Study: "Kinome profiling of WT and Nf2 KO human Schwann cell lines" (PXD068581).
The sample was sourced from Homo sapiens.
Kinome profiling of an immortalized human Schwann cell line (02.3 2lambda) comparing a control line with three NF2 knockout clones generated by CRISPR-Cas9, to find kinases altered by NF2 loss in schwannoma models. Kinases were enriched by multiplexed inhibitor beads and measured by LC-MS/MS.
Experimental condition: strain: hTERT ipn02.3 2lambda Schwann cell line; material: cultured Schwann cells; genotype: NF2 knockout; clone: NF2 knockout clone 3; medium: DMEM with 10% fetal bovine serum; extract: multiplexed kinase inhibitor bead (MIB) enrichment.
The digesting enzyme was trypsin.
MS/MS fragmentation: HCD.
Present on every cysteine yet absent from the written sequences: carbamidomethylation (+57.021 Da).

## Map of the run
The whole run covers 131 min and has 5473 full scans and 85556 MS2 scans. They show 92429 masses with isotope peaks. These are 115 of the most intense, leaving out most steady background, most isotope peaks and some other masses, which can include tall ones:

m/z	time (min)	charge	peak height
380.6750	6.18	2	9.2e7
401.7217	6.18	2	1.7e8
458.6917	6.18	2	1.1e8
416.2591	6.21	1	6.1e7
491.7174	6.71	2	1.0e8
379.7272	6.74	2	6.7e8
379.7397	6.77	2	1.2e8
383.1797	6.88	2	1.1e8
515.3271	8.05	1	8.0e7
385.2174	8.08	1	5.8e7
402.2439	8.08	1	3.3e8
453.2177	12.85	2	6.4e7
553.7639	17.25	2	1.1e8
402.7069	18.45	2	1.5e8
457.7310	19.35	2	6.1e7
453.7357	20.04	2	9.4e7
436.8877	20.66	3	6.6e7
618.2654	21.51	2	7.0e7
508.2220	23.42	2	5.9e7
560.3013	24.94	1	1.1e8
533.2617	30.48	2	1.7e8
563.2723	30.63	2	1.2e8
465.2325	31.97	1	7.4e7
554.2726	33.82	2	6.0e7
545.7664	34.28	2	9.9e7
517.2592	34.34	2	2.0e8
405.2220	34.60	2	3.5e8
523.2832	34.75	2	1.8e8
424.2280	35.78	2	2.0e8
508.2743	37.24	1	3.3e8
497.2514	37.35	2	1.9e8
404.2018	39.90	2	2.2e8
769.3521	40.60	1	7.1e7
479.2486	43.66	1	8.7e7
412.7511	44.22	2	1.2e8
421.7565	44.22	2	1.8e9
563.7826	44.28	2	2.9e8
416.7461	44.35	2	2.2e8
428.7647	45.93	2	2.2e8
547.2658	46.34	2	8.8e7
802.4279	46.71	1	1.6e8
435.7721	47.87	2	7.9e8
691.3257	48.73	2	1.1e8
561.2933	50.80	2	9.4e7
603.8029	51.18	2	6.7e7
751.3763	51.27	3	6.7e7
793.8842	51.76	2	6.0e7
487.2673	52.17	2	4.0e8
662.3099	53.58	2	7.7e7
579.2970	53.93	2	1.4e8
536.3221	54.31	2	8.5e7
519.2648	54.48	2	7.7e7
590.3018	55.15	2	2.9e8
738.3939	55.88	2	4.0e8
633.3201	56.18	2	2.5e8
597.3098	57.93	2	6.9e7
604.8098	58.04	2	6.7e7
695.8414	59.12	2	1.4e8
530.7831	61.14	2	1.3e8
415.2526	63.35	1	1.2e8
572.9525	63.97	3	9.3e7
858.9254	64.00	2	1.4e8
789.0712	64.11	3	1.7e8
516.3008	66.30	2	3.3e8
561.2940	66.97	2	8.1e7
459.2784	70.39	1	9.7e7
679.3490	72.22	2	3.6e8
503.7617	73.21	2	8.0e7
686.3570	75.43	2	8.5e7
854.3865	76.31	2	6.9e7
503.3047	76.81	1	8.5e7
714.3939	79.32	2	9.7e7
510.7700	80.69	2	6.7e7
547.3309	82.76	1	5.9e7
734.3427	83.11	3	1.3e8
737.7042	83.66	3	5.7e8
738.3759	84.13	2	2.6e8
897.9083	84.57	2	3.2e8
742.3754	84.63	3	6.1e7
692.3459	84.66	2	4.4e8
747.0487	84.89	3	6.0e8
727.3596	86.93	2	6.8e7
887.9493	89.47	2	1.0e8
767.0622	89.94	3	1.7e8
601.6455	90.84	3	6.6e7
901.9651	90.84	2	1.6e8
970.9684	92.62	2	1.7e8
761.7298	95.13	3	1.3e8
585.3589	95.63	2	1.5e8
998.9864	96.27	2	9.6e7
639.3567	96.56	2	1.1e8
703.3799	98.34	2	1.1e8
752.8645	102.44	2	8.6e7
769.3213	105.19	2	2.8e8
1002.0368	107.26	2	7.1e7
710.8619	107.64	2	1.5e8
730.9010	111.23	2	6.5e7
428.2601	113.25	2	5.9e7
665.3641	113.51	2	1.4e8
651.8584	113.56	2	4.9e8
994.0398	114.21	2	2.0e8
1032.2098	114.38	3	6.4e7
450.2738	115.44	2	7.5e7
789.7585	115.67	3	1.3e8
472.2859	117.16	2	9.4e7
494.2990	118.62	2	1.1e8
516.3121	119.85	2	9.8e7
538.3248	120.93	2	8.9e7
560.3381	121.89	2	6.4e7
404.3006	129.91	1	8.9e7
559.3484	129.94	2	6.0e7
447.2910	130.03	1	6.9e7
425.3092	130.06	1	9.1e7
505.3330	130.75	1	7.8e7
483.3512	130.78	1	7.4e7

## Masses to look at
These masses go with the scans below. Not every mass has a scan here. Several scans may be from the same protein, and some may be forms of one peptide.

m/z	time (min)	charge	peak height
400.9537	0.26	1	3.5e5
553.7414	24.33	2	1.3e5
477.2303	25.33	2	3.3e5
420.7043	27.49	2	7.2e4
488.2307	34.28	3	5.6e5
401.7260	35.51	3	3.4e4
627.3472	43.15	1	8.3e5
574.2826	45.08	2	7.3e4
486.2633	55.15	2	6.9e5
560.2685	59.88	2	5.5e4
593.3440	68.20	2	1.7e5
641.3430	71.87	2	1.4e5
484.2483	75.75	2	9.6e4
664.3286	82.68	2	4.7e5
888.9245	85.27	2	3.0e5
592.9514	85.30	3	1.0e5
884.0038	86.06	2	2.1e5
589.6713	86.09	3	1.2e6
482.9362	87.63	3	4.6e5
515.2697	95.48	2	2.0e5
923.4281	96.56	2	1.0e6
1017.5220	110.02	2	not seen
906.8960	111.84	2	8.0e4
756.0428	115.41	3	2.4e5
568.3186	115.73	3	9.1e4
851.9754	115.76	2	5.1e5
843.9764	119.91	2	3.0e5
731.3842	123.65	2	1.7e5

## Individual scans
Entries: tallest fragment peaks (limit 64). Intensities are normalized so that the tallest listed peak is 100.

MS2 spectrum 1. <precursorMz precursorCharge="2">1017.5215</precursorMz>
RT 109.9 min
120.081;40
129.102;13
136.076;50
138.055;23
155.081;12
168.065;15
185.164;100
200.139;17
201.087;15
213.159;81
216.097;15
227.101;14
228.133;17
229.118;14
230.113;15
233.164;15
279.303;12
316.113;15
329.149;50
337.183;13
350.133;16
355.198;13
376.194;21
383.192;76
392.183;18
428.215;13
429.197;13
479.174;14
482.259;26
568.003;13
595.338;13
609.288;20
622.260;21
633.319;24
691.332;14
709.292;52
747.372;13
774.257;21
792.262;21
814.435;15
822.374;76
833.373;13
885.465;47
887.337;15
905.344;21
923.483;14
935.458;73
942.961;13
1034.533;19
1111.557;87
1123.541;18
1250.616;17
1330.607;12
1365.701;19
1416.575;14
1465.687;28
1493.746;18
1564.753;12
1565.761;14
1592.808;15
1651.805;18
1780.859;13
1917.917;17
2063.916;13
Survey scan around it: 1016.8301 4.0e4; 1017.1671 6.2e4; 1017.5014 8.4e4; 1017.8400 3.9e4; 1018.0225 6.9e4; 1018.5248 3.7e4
Suggested sequence: KTEVNLEAPEPGVEVIFY
Confidence: 90%
From: Tyrosine-protein kinase JAK1 (JAK1, P23458)
Peak assignments: {"immonium F": 120.081, "immonium Y": 136.076, "y2": 329.149, "int. EPGV": 383.192, "int. NLEA": 428.215, "int. PGVEV": 482.259, "int. PGVEVI": 595.338, "int. PEPGVE": 609.288, "b12++": 633.319, "b14++": 747.372, "b7": 814.435, "b8": 885.465, "y8": 923.483, "b10": 1111.557, "b14": 1493.746, "b15": 1592.808}

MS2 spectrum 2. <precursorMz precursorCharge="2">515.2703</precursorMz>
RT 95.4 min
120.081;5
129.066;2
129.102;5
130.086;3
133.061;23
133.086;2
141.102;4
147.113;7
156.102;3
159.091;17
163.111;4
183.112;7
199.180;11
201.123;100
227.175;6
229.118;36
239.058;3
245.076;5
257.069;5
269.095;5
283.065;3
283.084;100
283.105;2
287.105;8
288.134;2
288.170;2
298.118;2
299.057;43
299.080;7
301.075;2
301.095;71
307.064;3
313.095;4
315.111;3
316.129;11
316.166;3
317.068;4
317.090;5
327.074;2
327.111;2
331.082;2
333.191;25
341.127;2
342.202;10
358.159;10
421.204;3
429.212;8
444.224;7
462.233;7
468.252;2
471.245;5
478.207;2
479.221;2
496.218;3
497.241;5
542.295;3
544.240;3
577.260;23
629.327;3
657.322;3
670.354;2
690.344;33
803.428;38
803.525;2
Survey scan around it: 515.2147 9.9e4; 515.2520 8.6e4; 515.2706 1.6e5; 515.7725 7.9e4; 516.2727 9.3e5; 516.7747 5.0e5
Suggested sequence: WELLQQVN
Confidence: 45%
From: Keratin, type II cytoskeletal 1b (KRT77, Q7Z794) (or a close relative), a common contaminant, if the peptide is right
Peak assignments: {"y1": 133.061, "immonium W": 159.091, "a2": 288.134, "b2-H2O": 298.118, "b2": 316.129, "b3": 429.212, "b4": 542.295, "b5": 670.354}

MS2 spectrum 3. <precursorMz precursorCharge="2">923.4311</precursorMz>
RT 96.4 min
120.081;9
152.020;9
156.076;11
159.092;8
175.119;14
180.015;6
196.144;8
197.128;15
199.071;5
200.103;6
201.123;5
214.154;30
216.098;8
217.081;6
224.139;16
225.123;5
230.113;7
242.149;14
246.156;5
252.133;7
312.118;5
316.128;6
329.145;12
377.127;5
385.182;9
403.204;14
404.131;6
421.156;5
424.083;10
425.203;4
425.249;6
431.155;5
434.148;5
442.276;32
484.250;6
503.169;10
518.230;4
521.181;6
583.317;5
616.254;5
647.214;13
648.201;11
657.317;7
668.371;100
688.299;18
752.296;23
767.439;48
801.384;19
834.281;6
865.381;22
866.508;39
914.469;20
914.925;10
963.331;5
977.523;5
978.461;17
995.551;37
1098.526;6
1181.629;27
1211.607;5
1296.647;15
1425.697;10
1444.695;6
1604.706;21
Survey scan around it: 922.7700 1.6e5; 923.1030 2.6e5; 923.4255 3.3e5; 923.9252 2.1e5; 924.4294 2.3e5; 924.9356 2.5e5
Suggested sequence: THISDTNVILSM[Oxidation]DNNR
Confidence: 80%
From: Keratin, type II cytoskeletal 1b (KRT77, Q7Z794) (or a close relative), a common contaminant, if the peptide is right
Peak assignments: {"y1": 175.119, "y3": 403.204, "y4": 518.230, "y6-CH4SO": 688.299, "y6": 752.296, "y7-CH4SO": 801.384, "y7": 865.381, "y8-CH4SO": 914.469, "precursor-NH3++": 914.925, "y8": 978.461}

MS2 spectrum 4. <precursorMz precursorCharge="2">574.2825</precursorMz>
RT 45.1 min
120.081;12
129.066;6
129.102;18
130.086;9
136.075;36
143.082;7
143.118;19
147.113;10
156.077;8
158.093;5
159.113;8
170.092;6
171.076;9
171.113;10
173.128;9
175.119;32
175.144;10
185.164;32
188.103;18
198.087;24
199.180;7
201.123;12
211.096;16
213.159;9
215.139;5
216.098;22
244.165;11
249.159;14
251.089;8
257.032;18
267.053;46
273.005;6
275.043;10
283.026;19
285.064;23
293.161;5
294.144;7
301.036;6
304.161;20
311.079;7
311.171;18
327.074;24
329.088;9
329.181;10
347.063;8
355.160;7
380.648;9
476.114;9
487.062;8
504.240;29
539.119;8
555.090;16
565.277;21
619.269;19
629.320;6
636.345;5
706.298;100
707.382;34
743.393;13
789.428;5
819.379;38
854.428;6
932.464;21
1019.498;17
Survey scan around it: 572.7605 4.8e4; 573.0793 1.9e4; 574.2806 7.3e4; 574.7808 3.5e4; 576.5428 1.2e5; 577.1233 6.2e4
Suggested sequence: QSLISDAEER
Confidence: 99%
From: Keratin, type II cytoskeletal 1b (KRT77, Q7Z794) (or a close relative), a common contaminant
Peak assignments: {"y1-NH3": 158.093, "y1": 175.119, "a2": 188.103, "b2-H2O": 198.087, "b2": 216.098, "y2": 304.161, "b3-H2O": 311.171, "b3": 329.181, "y4": 504.240, "precursor-H2O++": 565.277, "y5": 619.269, "y6": 706.298, "y7": 819.379, "y8": 932.464, "y9": 1019.498}

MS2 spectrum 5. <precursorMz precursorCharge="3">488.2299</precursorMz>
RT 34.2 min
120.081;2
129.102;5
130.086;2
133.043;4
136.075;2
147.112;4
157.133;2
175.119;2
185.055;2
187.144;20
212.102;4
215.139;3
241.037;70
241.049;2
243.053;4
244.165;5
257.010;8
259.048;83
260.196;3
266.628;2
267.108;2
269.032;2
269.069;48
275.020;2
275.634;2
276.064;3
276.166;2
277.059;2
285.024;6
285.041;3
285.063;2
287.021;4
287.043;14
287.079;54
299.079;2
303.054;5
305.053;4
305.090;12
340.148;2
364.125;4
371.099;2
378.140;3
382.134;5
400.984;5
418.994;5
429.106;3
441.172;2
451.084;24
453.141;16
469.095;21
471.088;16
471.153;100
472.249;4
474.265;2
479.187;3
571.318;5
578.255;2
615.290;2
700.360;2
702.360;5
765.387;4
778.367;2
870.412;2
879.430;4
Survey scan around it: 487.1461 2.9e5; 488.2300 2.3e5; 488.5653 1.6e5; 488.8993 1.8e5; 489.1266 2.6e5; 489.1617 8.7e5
Suggested sequence: TICDSSVSTHDLK
Confidence: 90%
From: Tyrosine-protein kinase JAK1 (JAK1, P23458)
Peak assignments: {"y1-H2O": 129.102, "y1-NH3": 130.086, "immonium C(cam)": 133.043, "y1": 147.112, "a2": 187.144, "b2": 215.139, "y2": 260.196, "y6": 700.360}
Likely co-fragmented peptide: EHDPVGQMVNNPK/3 at m/z 488.90, with y2 244.165, b2 267.108, b3 382.134, y4 472.249, b4 479.187, y5 571.318, b5 578.255, y6 702.360

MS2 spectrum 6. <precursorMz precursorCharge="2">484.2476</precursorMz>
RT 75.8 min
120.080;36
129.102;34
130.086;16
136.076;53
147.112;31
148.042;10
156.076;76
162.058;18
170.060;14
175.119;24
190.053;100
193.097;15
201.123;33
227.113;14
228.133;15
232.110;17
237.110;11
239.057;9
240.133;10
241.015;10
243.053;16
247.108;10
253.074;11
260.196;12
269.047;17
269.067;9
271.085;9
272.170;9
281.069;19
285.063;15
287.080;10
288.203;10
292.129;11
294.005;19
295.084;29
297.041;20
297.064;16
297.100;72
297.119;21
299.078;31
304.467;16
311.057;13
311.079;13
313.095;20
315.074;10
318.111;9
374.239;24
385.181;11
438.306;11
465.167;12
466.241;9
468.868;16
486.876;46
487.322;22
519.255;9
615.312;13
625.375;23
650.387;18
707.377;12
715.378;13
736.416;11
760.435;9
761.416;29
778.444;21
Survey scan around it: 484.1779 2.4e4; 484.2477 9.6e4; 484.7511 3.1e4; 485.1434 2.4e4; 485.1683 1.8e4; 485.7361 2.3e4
Suggested sequence: [Acetyl]-M[Oxidation]QYLNIK
Confidence: 99%
From: Tyrosine-protein kinase JAK1 (JAK1, P23458)
Peak assignments: {"y1-H2O": 129.102, "y1-NH3": 130.086, "immonium Y": 136.076, "y1": 147.112, "a1": 162.058, "b1": 190.053, "y2": 260.196, "b2": 318.111, "y3": 374.239, "y4": 487.322, "int. QYLN": 519.255, "y5": 650.387, "y6-NH3": 761.416, "y6": 778.444}

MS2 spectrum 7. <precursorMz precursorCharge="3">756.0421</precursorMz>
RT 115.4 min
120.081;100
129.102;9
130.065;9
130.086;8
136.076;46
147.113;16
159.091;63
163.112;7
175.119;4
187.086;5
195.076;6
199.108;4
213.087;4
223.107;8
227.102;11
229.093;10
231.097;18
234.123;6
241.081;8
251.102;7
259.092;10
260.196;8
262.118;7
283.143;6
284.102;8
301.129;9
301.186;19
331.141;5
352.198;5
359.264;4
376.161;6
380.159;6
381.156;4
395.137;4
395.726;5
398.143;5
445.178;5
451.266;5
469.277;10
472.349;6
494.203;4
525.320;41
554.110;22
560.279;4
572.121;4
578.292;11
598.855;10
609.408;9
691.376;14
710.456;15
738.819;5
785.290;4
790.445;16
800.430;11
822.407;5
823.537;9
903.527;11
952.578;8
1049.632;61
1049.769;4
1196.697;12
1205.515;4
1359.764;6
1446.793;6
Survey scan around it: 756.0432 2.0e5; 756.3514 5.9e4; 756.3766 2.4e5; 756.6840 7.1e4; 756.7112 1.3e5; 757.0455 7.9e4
Suggested sequence: EEWNNFSYFPEITHIVIK
Confidence: 99%
From: Tyrosine-protein kinase JAK1 (JAK1, P23458)
Peak assignments: {"immonium F": 120.081, "y1-H2O": 129.102, "y1-NH3": 130.086, "immonium Y": 136.076, "y1": 147.113, "immonium W": 159.091, "int. PE-CO": 199.108, "int. SY-CO": 223.107, "int. PE": 227.102, "int. NN": 229.093, "a2": 231.097, "int. NF-CO": 234.123, "b2-H2O": 241.081, "int. SY": 251.102, "b2": 259.092, "y2": 260.196, "int. NF": 262.118, "int. WN": 301.129, "int. ITH": 352.198, "y3": 359.264, "int. NNF": 376.161, "int. THIV": 451.266, "y4": 472.349, "y9++": 525.320, "int. PEITH": 578.292, "y10++": 598.855, "y5": 609.408, "int. PEITHI": 691.376, "y6": 710.456, "y7": 823.537, "y8": 952.578, "y9": 1049.632, "y10": 1196.697, "y11": 1359.764, "y12": 1446.793}

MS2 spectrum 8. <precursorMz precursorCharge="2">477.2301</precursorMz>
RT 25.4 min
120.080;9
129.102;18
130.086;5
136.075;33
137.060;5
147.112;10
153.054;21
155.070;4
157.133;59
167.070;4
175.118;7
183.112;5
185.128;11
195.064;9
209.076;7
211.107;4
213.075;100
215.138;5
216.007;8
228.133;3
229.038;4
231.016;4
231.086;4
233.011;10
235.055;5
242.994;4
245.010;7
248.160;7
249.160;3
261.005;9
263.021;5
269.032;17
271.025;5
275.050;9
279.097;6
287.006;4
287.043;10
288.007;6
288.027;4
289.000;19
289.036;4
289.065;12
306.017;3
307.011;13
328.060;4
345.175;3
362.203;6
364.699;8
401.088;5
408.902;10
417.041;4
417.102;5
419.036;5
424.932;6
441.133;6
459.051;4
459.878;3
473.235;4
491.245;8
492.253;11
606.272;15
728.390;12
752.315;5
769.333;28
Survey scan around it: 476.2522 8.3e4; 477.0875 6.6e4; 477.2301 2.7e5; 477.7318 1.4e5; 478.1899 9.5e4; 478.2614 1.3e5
Suggested sequence: ALYDENTK
Confidence: 99%
From: Tyrosine-protein kinase JAK1 (JAK1, P23458)
Peak assignments: {"y1-H2O": 129.102, "y1-NH3": 130.086, "immonium Y": 136.075, "y1": 147.112, "a2": 157.133, "b2": 185.128, "y2": 248.160, "y3-NH3": 345.175, "y3": 362.203, "y4-H2O": 473.235, "y4": 491.245, "y5": 606.272, "y6": 769.333}

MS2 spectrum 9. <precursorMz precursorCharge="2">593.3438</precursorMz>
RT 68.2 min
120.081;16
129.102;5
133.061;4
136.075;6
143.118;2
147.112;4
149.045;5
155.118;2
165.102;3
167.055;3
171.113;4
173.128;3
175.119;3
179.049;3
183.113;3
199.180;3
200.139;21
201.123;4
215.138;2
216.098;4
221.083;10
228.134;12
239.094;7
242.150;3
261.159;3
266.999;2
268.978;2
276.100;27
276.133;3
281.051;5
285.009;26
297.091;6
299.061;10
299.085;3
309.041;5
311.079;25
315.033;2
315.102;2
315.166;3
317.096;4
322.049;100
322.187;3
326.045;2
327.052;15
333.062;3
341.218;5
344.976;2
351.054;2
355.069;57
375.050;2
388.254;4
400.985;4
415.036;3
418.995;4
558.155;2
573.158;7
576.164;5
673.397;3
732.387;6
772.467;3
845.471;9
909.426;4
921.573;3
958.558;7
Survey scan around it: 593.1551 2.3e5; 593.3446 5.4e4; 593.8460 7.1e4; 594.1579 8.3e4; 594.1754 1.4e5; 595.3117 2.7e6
Suggested sequence: NLLINTEGAIK
Confidence: 80%
From: Cyclin-dependent kinase 2 (CDK2, P24941), if the peptide is right
Peak assignments: {"y1-H2O": 129.102, "y1": 147.112, "a2": 200.139, "b2": 228.134, "b3": 341.218, "y4": 388.254, "y7": 732.387, "y8": 845.471, "y9": 958.558}

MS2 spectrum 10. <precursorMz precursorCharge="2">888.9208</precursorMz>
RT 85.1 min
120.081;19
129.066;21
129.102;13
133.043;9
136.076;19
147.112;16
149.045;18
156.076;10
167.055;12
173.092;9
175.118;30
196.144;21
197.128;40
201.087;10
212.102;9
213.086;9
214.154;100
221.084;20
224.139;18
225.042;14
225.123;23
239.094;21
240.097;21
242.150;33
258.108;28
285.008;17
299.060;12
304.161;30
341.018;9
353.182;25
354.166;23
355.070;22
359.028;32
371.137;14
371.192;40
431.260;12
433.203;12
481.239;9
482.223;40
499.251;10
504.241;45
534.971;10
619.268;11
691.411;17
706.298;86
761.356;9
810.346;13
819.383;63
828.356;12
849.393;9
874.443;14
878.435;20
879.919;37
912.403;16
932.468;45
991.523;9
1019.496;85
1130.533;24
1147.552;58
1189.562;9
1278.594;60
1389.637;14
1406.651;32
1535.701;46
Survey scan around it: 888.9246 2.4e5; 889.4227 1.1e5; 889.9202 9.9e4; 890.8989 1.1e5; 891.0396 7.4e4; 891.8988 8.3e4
Compared with scan 4, the neutral mass is about 629.28 Da heavier. Shared peaks include that scan's y1, y2, y4, y5, y6, y7, y8 and y9.
Suggested sequence: QIEQMQSLISDAEER
Confidence: 99%
From: Keratin, type II cytoskeletal 1b (KRT77, Q7Z794) (or a close relative), a common contaminant
Peak assignments: {"int. AE-CO": 173.092, "y1": 175.118, "int. AE": 201.087, "a2": 214.154, "b2-H2O": 224.139, "b2-NH3": 225.123, "int. EQ-H2O": 240.097, "b2": 242.150, "int. EQ": 258.108, "y2": 304.161, "b3-H2O": 353.182, "b3-NH3": 354.166, "b3": 371.192, "y3": 433.203, "b4-H2O": 481.239, "b4-NH3": 482.223, "b4": 499.251, "y4": 504.241, "y5": 619.268, "y6": 706.298, "y7": 819.383, "b7-NH3": 828.356, "precursor-H2O++": 879.919, "y8": 932.468, "y9": 1019.496, "y10-NH3": 1130.533, "y10": 1147.552, "y11": 1278.594, "y12-NH3": 1389.637, "y12": 1406.651, "y13": 1535.701}

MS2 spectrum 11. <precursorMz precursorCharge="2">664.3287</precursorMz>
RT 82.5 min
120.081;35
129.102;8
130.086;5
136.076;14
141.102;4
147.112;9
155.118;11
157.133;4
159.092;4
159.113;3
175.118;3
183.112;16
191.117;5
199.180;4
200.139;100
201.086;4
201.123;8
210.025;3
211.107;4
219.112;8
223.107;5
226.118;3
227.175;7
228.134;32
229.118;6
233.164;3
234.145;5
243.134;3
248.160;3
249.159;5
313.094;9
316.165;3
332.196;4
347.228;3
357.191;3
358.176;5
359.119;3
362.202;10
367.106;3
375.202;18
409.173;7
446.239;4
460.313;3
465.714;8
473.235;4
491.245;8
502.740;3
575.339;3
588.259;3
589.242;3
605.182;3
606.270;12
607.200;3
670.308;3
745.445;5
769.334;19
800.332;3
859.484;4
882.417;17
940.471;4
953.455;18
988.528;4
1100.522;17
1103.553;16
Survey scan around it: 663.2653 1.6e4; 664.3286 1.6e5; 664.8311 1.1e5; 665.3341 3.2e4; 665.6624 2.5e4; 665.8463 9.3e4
Relative to scan 8, this peptide measures about 374.20 Da heavier. Recurring here: scan 8's y1, y2, y3, y4, y5 and y6.
Suggested sequence: NLFALYDENTK
Confidence: 99%
From: Tyrosine-protein kinase JAK1 (JAK1, P23458)
Peak assignments: {"immonium F": 120.081, "y1-H2O": 129.102, "y1-NH3": 130.086, "immonium Y": 136.076, "y1": 147.112, "int. FA-CO": 191.117, "a2": 200.139, "b2-NH3": 211.107, "int. FA": 219.112, "b2": 228.134, "y2": 248.160, "int. LFA": 332.196, "b3-H2O": 357.191, "b3-NH3": 358.176, "int. DEN": 359.119, "y3": 362.202, "b3": 375.202, "b4": 446.239, "y4-H2O": 473.235, "y4": 491.245, "y5-H2O": 588.259, "y5-NH3": 589.242, "y5": 606.270, "y6": 769.334, "y7": 882.417, "y8": 953.455, "y9": 1100.522}

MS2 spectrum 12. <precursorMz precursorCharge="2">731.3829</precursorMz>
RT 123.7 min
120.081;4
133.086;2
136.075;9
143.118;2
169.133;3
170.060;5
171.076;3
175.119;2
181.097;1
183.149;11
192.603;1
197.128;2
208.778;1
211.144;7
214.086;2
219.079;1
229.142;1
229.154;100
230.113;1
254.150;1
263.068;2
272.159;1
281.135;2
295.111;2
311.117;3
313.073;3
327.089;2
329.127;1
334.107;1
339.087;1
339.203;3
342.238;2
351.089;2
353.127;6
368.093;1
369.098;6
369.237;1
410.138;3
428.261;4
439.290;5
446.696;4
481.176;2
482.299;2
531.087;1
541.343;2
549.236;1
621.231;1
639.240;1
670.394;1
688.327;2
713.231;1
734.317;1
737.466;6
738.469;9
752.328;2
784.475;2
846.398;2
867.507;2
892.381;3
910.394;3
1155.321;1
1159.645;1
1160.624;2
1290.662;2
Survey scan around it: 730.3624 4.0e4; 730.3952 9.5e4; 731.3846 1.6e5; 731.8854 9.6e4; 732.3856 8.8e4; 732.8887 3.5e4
Suggested sequence: FM[Oxidation]DASALTGIPLPL
Confidence: 99%
From: Cyclin-dependent kinase 2 (CDK2, P24941)
Peak assignments: {"immonium F": 120.081, "y2-H2O": 211.144, "y2": 229.154, "int. ASA": 230.113, "int. SAL-H2O": 254.150, "int. M[Oxidation]D": 263.068, "int. SAL": 272.159, "b2": 295.111, "int. M[Oxidation]DA": 334.107, "y3": 342.238, "b3": 410.138, "y4": 439.290, "b4": 481.176, "b6-H2O": 621.231, "b6": 639.240, "b7-CH4SO": 688.327, "b7-H2O": 734.317, "b7": 752.328, "b9-CH4SO": 846.398, "b9-H2O": 892.381, "b9": 910.394}

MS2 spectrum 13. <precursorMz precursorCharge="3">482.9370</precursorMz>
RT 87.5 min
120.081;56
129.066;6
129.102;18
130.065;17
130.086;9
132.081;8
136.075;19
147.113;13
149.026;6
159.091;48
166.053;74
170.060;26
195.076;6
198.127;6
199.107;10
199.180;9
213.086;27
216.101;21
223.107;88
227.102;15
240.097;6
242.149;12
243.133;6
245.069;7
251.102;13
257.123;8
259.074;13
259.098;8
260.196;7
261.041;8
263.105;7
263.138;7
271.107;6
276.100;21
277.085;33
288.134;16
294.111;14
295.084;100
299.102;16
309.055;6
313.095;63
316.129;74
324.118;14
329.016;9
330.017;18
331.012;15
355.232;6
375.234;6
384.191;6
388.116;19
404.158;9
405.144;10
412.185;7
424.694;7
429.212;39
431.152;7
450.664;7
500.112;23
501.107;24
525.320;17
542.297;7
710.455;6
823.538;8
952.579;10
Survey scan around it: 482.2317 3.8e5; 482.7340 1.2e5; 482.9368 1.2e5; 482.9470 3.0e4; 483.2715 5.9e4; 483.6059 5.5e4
Against scan 7, the neutral mass is about 819.32 Da lighter. Recurring here: that scan's y1, y2, y6, y7, y8 and y9++.
Suggested sequence: SYFPEITHIVIK
Confidence: 95%
From: Tyrosine-protein kinase JAK1 (JAK1, P23458)
Peak assignments: {"immonium F": 120.081, "y1-H2O": 129.102, "y1-NH3": 130.086, "immonium Y": 136.075, "y1": 147.113, "a2": 223.107, "b2": 251.102, "y2": 260.196, "y9++": 525.320, "y6": 710.455, "y7": 823.538, "y8": 952.579}

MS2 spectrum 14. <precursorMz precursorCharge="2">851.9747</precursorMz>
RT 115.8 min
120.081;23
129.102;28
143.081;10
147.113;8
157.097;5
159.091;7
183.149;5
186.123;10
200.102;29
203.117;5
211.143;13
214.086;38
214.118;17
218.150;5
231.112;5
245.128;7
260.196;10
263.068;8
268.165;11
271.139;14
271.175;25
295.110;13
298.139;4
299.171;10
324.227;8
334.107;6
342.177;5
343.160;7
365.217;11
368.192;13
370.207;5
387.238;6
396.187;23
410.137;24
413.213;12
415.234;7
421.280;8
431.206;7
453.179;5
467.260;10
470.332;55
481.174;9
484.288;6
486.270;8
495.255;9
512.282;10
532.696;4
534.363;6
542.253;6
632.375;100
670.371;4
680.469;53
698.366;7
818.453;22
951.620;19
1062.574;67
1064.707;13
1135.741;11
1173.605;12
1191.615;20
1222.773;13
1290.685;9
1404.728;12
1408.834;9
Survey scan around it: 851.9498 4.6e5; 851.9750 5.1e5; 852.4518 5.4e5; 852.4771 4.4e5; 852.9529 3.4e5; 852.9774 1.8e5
Relative to scan 12, the neutral mass is about 241.18 Da heavier. Recurring here: scan 12's b2, b3 and b4. Shifted by that mass: that scan's y2 to 470.332 (y4 here), y4 to 680.469 (y6 here).
Suggested sequence: FM[Oxidation]DASALTGIPLPLIK
Confidence: 99%
From: Cyclin-dependent kinase 2 (CDK2, P24941)
Peak assignments: {"immonium F": 120.081, "y1-H2O": 129.102, "y1": 147.113, "b2-CH4SO": 231.112, "y2": 260.196, "int. GIP": 268.165, "b2": 295.110, "int. IPL": 324.227, "int. M[Oxidation]DA": 334.107, "b3": 410.137, "int. IPLP": 421.280, "a4": 453.179, "y4": 470.332, "b4": 481.174, "int. PLPLI": 534.363, "y6": 680.469, "y9": 951.620, "y10": 1064.707, "y11": 1135.741, "y12": 1222.773, "y14": 1408.834}
Likely co-fragmented peptide: AAGVNVEPFWPGLFAK/2 at m/z 851.95, with b2 143.081, b3 200.102, y2 218.150, b4 299.171, y3 365.217, b5 413.213, b6 512.282, y6 632.375, y7 818.453, y9 1062.574, y10 1191.615, y11 1290.685, y12 1404.728

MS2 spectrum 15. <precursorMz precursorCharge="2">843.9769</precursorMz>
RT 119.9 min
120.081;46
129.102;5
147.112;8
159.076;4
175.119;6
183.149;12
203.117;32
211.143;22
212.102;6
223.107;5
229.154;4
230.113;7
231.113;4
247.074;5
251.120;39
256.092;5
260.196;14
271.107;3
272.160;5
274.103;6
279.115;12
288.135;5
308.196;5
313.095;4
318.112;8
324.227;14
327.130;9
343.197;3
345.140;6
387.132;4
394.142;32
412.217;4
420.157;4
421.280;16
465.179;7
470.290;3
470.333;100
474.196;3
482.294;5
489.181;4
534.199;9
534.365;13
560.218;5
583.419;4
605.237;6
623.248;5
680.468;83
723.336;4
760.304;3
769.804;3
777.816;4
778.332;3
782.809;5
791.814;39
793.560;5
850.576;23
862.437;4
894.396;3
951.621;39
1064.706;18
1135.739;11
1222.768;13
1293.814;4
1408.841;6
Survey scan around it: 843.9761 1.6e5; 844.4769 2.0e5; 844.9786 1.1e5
Compared with scan 14, this peptide measures about 16.00 Da lighter. The peaks in common include that scan's y2, y4, y6, y9, y10, y11, y12 and y14. Shifted by that mass: that scan's b2 to 279.115, b3 to 394.142, b4 to 465.179.
Suggested sequence: FMDASALTGIPLPLIK
Confidence: 99%
From: Cyclin-dependent kinase 2 (CDK2, P24941)
Peak assignments: {"immonium F": 120.081, "y1-H2O": 129.102, "y1": 147.112, "int. AS": 159.076, "int. IP-CO": 183.149, "int. IP": 211.143, "int. ASA-H2O": 212.102, "int. ASA": 230.113, "int. MD": 247.074, "a2": 251.120, "int. DAS-H2O": 256.092, "y2": 260.196, "int. SAL": 272.160, "int. DAS": 274.103, "b2": 279.115, "int. PLP": 308.196, "int. MDA": 318.112, "int. IPL": 324.227, "int. ASAL": 343.197, "int. DASA": 345.140, "b3": 394.142, "int. IPLP": 421.280, "b4": 465.179, "y4": 470.333, "b5-H2O": 534.199, "int. PLPLI": 534.365, "y5": 583.419, "b6-H2O": 605.237, "b6": 623.248, "y6": 680.468, "y7": 793.560, "y8": 850.576, "b9": 894.396, "y9": 951.621, "y10": 1064.706, "y11": 1135.739, "y12": 1222.768, "y13": 1293.814, "y14": 1408.841}

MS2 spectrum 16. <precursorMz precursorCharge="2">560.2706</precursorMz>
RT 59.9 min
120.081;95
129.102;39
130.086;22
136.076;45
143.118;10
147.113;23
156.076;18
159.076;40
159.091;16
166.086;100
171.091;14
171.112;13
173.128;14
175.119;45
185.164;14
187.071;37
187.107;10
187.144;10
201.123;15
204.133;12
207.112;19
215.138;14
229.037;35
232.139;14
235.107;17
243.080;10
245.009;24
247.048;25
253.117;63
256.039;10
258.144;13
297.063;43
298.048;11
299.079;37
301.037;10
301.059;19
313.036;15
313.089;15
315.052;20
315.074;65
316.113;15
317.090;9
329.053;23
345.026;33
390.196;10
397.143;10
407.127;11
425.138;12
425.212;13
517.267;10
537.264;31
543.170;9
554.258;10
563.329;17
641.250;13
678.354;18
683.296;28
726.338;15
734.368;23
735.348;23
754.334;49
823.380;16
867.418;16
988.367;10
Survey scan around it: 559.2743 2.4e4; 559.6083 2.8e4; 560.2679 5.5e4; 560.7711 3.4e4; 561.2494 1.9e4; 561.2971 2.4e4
Suggested sequence: LSSHEEALSF
Confidence: 99%
From: Tyrosine-protein kinase JAK1 (JAK1, P23458)
Peak assignments: {"immonium F": 120.081, "y1": 166.086, "a2": 173.128, "b2": 201.123, "y2-H2O": 235.107, "y2": 253.117, "b4": 425.212, "b5": 554.258, "b6": 683.296, "a7": 726.338, "b7": 754.334, "b8": 867.418}

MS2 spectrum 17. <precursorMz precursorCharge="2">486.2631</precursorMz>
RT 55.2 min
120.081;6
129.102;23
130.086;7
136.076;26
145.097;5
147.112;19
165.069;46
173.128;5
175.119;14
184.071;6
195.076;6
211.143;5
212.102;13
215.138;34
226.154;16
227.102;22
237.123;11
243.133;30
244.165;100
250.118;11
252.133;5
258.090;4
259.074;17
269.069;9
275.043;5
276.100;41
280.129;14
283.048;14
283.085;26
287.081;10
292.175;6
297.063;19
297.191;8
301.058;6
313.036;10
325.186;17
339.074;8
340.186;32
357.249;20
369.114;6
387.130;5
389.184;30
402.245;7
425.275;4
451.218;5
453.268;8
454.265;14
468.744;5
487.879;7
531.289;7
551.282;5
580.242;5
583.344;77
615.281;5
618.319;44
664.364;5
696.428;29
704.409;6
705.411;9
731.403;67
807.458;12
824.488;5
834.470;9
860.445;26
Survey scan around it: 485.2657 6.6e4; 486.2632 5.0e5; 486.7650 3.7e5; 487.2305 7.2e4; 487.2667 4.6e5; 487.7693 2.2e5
Suggested sequence: M[Oxidation]QLPELPK
Confidence: 99%
From: Tyrosine-protein kinase JAK1 (JAK1, P23458)
Peak assignments: {"y1-H2O": 129.102, "y1-NH3": 130.086, "y1": 147.112, "b2-CH4SO": 212.102, "y2-H2O": 226.154, "y2": 244.165, "b2-H2O": 258.090, "b2-NH3": 259.074, "b2": 276.100, "y5++": 292.175, "b3-CH4SO": 325.186, "int. LPE": 340.186, "y3": 357.249, "b3": 389.184, "int. LPEL": 453.268, "precursor-CH4SO++": 454.265, "b5-CH4SO": 551.282, "y5": 583.344, "b5": 615.281, "b6-CH4SO": 664.364, "y6": 696.428, "y7-NH3": 807.458, "y7": 824.488}

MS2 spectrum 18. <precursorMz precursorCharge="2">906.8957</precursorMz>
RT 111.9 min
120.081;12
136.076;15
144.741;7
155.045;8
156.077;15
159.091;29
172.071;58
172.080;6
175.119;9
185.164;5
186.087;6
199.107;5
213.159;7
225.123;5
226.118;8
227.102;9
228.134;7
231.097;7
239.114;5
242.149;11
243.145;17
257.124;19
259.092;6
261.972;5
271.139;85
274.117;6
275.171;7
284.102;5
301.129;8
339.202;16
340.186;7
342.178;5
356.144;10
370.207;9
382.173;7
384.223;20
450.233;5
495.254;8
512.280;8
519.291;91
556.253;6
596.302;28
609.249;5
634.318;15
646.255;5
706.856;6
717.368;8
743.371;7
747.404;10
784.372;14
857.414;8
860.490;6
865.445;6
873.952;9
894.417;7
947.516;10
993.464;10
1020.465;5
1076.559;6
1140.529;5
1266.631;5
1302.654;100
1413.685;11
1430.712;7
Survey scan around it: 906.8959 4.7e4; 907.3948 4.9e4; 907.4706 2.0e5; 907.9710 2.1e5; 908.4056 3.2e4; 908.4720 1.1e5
Compared with scan 7, the neutral mass is about 453.33 Da lighter. The peaks in common include scan 7's b2. Moved by the same mass: that scan's y5 to 156.077 (y1 here), y6 to 257.124 (y2 here), y7 to 370.207 (y3 here), y9 to 596.302 (y5 here), y10 to 743.371 (y6 here).
Suggested sequence: EEWNNFSYFPEITH
Confidence: 99%
From: Tyrosine-protein kinase JAK1 (JAK1, P23458)
Peak assignments: {"immonium F": 120.081, "immonium Y": 136.076, "y1": 156.077, "immonium W": 159.091, "a2": 231.097, "y2-H2O": 239.114, "y2": 257.124, "b2": 259.092, "y3": 370.207, "y5": 596.302, "y6": 743.371, "y8": 993.464, "y9": 1140.529}

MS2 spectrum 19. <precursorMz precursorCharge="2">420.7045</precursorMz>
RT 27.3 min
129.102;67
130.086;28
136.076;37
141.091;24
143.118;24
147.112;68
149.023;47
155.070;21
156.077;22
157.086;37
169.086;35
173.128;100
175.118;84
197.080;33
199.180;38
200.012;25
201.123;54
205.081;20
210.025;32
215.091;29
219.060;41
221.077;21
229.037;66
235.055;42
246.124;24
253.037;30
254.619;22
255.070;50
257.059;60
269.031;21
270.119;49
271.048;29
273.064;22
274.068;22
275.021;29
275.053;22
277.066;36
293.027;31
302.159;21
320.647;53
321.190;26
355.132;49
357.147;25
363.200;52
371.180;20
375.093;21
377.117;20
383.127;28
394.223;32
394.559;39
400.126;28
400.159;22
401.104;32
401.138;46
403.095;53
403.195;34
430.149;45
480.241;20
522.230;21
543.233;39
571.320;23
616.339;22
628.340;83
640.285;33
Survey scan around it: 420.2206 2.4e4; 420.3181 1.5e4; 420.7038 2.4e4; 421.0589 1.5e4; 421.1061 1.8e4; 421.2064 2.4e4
Suggested sequence: ISPLCHN
Confidence: 45%
From: Tyrosine-protein kinase JAK1 (JAK1, P23458), if the peptide is right
Peak assignments: {"a2": 173.128, "b2": 201.123, "y2": 270.119, "y5++": 320.647, "y3": 430.149, "y4": 543.233, "y5": 640.285}

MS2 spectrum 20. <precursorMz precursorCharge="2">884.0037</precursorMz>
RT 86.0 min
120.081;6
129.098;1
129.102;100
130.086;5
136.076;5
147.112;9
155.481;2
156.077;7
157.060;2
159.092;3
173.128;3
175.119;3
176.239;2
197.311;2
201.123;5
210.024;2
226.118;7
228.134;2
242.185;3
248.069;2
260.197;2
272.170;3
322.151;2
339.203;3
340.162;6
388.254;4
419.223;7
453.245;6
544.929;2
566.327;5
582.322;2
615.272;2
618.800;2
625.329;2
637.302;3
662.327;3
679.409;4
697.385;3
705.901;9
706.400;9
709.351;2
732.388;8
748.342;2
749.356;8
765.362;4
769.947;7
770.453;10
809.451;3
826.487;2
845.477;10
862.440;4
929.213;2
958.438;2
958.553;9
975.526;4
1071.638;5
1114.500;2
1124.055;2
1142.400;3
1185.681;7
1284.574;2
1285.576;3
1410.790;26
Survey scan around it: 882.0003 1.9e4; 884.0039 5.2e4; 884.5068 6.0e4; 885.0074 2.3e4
Suggested sequence: DLKPQNLLINTEGAIK
Confidence: 99%
From: Cyclin-dependent kinase 2 (CDK2, P24941)
Peak assignments: {"y1-H2O": 129.102, "y1-NH3": 130.086, "y1": 147.112, "a2": 201.123, "y2-H2O": 242.185, "y2": 260.197, "b3-H2O": 339.203, "int. PQN": 340.162, "y4": 388.254, "int. PQNL": 453.245, "b10-H2O++": 566.327, "b5": 582.322, "int. PQNLLI": 679.409, "y13-NH3++": 697.385, "y13++": 705.901, "y13++ isotope": 706.400, "y7": 732.388, "y14++": 769.947, "y14++ isotope": 770.453, "b7": 809.451, "y15++": 826.487, "y8": 845.477, "y9": 958.553, "y10": 1071.638, "y11": 1185.681, "y13": 1410.790}

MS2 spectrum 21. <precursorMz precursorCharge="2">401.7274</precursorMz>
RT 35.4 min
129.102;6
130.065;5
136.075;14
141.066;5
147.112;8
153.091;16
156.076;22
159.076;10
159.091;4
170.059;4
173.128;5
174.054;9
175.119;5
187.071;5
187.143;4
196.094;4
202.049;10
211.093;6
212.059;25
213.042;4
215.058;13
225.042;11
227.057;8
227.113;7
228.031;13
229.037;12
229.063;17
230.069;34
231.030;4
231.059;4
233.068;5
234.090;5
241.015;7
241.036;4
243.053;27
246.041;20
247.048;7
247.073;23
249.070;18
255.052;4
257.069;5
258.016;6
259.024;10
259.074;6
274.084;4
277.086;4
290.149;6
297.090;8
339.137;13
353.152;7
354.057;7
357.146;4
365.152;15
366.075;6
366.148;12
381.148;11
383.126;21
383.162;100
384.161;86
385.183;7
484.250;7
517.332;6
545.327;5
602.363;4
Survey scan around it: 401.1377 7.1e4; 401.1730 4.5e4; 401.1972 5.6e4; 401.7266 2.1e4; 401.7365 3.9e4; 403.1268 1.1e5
Suggested sequence: no peptide assigned

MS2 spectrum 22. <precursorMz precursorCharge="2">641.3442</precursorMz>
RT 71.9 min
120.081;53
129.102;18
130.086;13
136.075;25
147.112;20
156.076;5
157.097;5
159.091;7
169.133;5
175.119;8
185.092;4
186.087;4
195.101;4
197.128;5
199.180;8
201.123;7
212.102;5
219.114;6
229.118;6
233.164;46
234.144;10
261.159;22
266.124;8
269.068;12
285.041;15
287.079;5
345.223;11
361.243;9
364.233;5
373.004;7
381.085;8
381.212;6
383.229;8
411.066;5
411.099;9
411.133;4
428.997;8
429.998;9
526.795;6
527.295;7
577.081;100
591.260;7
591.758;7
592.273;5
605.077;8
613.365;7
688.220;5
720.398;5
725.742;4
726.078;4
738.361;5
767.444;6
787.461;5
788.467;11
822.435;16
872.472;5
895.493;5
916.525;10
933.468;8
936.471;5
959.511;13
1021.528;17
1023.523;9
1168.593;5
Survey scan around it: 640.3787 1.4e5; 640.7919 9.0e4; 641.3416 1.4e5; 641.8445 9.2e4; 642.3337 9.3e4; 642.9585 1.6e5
Suggested sequence: LFAQGQYDLVK
Confidence: 80%
From: Tyrosine-protein kinase JAK1 (JAK1, P23458), if the peptide is right
Peak assignments: {"immonium F": 120.081, "y1-H2O": 129.102, "y1-NH3": 130.086, "immonium Y": 136.075, "y1": 147.112, "a2": 233.164, "b2": 261.159, "y7": 822.435, "y8-NH3": 933.468, "y9": 1021.528, "y10": 1168.593}

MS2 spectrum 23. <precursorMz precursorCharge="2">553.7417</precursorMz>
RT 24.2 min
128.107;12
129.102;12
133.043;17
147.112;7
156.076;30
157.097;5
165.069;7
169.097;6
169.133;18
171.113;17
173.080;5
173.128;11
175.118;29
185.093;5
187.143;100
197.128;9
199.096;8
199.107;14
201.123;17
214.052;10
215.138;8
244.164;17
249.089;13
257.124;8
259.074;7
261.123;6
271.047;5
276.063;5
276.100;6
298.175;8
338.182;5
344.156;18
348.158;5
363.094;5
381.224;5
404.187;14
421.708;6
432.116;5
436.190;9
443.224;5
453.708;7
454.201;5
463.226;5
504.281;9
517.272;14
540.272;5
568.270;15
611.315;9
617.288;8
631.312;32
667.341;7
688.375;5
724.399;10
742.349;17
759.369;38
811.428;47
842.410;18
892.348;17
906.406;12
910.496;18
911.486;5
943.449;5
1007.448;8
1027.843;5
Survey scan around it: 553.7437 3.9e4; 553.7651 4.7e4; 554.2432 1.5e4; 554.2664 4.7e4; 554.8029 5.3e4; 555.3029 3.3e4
Suggested sequence: TICDSSVSTH
Confidence: 99%
From: Tyrosine-protein kinase JAK1 (JAK1, P23458)
Peak assignments: {"immonium C(cam)": 133.043, "y1": 156.076, "a2": 187.143, "b2-H2O": 197.128, "b2": 215.138, "y2": 257.124, "y3": 344.156, "int. CDS": 363.094, "y4": 443.224, "y6": 617.288, "y8": 892.348}

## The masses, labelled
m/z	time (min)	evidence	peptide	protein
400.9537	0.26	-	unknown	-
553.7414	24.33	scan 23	TICDSSVSTH	JAK1
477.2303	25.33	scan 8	ALYDENTK	JAK1
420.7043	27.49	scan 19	ISPLCHN (only a guess)	JAK1, if the peptide is right
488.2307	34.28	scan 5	TICDSSVSTHDLK	JAK1
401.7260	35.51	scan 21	unknown	-
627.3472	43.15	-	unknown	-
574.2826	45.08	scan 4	QSLISDAEER	KRT77 (or a close relative), a contaminant
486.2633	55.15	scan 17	M[Oxidation]QLPELPK	JAK1
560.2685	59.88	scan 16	LSSHEEALSF	JAK1
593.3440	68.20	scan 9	NLLINTEGAIK (uncertain)	CDK2, if the peptide is right
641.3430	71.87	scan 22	LFAQGQYDLVK (uncertain)	JAK1, if the peptide is right
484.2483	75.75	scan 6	[Acetyl]-M[Oxidation]QYLNIK	JAK1
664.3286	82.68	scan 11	NLFALYDENTK	JAK1
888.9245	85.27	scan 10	QIEQMQSLISDAEER	KRT77 (or a close relative), a contaminant
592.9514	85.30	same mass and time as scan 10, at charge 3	QIEQMQSLISDAEER	KRT77 (or a close relative), a contaminant
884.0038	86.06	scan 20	DLKPQNLLINTEGAIK	CDK2
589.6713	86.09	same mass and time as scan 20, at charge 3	DLKPQNLLINTEGAIK	CDK2
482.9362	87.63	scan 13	SYFPEITHIVIK	JAK1
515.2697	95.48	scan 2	WELLQQVN (only a guess)	KRT77 (or a close relative), a contaminant, if the peptide is right
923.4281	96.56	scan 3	THISDTNVILSM[Oxidation]DNNR (uncertain)	KRT77 (or a close relative), a contaminant, if the peptide is right
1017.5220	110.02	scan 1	KTEVNLEAPEPGVEVIFY	JAK1
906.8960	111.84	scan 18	EEWNNFSYFPEITH	JAK1
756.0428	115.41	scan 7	EEWNNFSYFPEITHIVIK	JAK1
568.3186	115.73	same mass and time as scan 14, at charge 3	FM[Oxidation]DASALTGIPLPLIK	CDK2
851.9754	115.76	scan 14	FM[Oxidation]DASALTGIPLPLIK	CDK2
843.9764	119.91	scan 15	FMDASALTGIPLPLIK	CDK2
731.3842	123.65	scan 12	FM[Oxidation]DASALTGIPLPL	CDK2

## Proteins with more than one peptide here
- Scans 1, 5, 6, 7, 8, 11, 13, 16, 17, 18 and 23: 11 peptides of Tyrosine-protein kinase JAK1 (JAK1, P23458). These scans cover residues 1-7, 24-41, 76-86, 206-213, 255-267, 361-378 and 396-405 of its 1154 residues. Scans 19 and 22 may belong here too.
- Scans 4 and 10: 2 peptides of Keratin, type II cytoskeletal 1b (KRT77, Q7Z794), a common contaminant. These scans cover residues 402-416 of its 578 residues. Scans 2 and 3 may belong here too.
- Scans 12, 14, 15 and 20: 3 peptides of Cyclin-dependent kinase 2 (CDK2, P24941). These scans cover residues 90-105 and 127-142 of its 298 residues. Scan 9 may belong here too.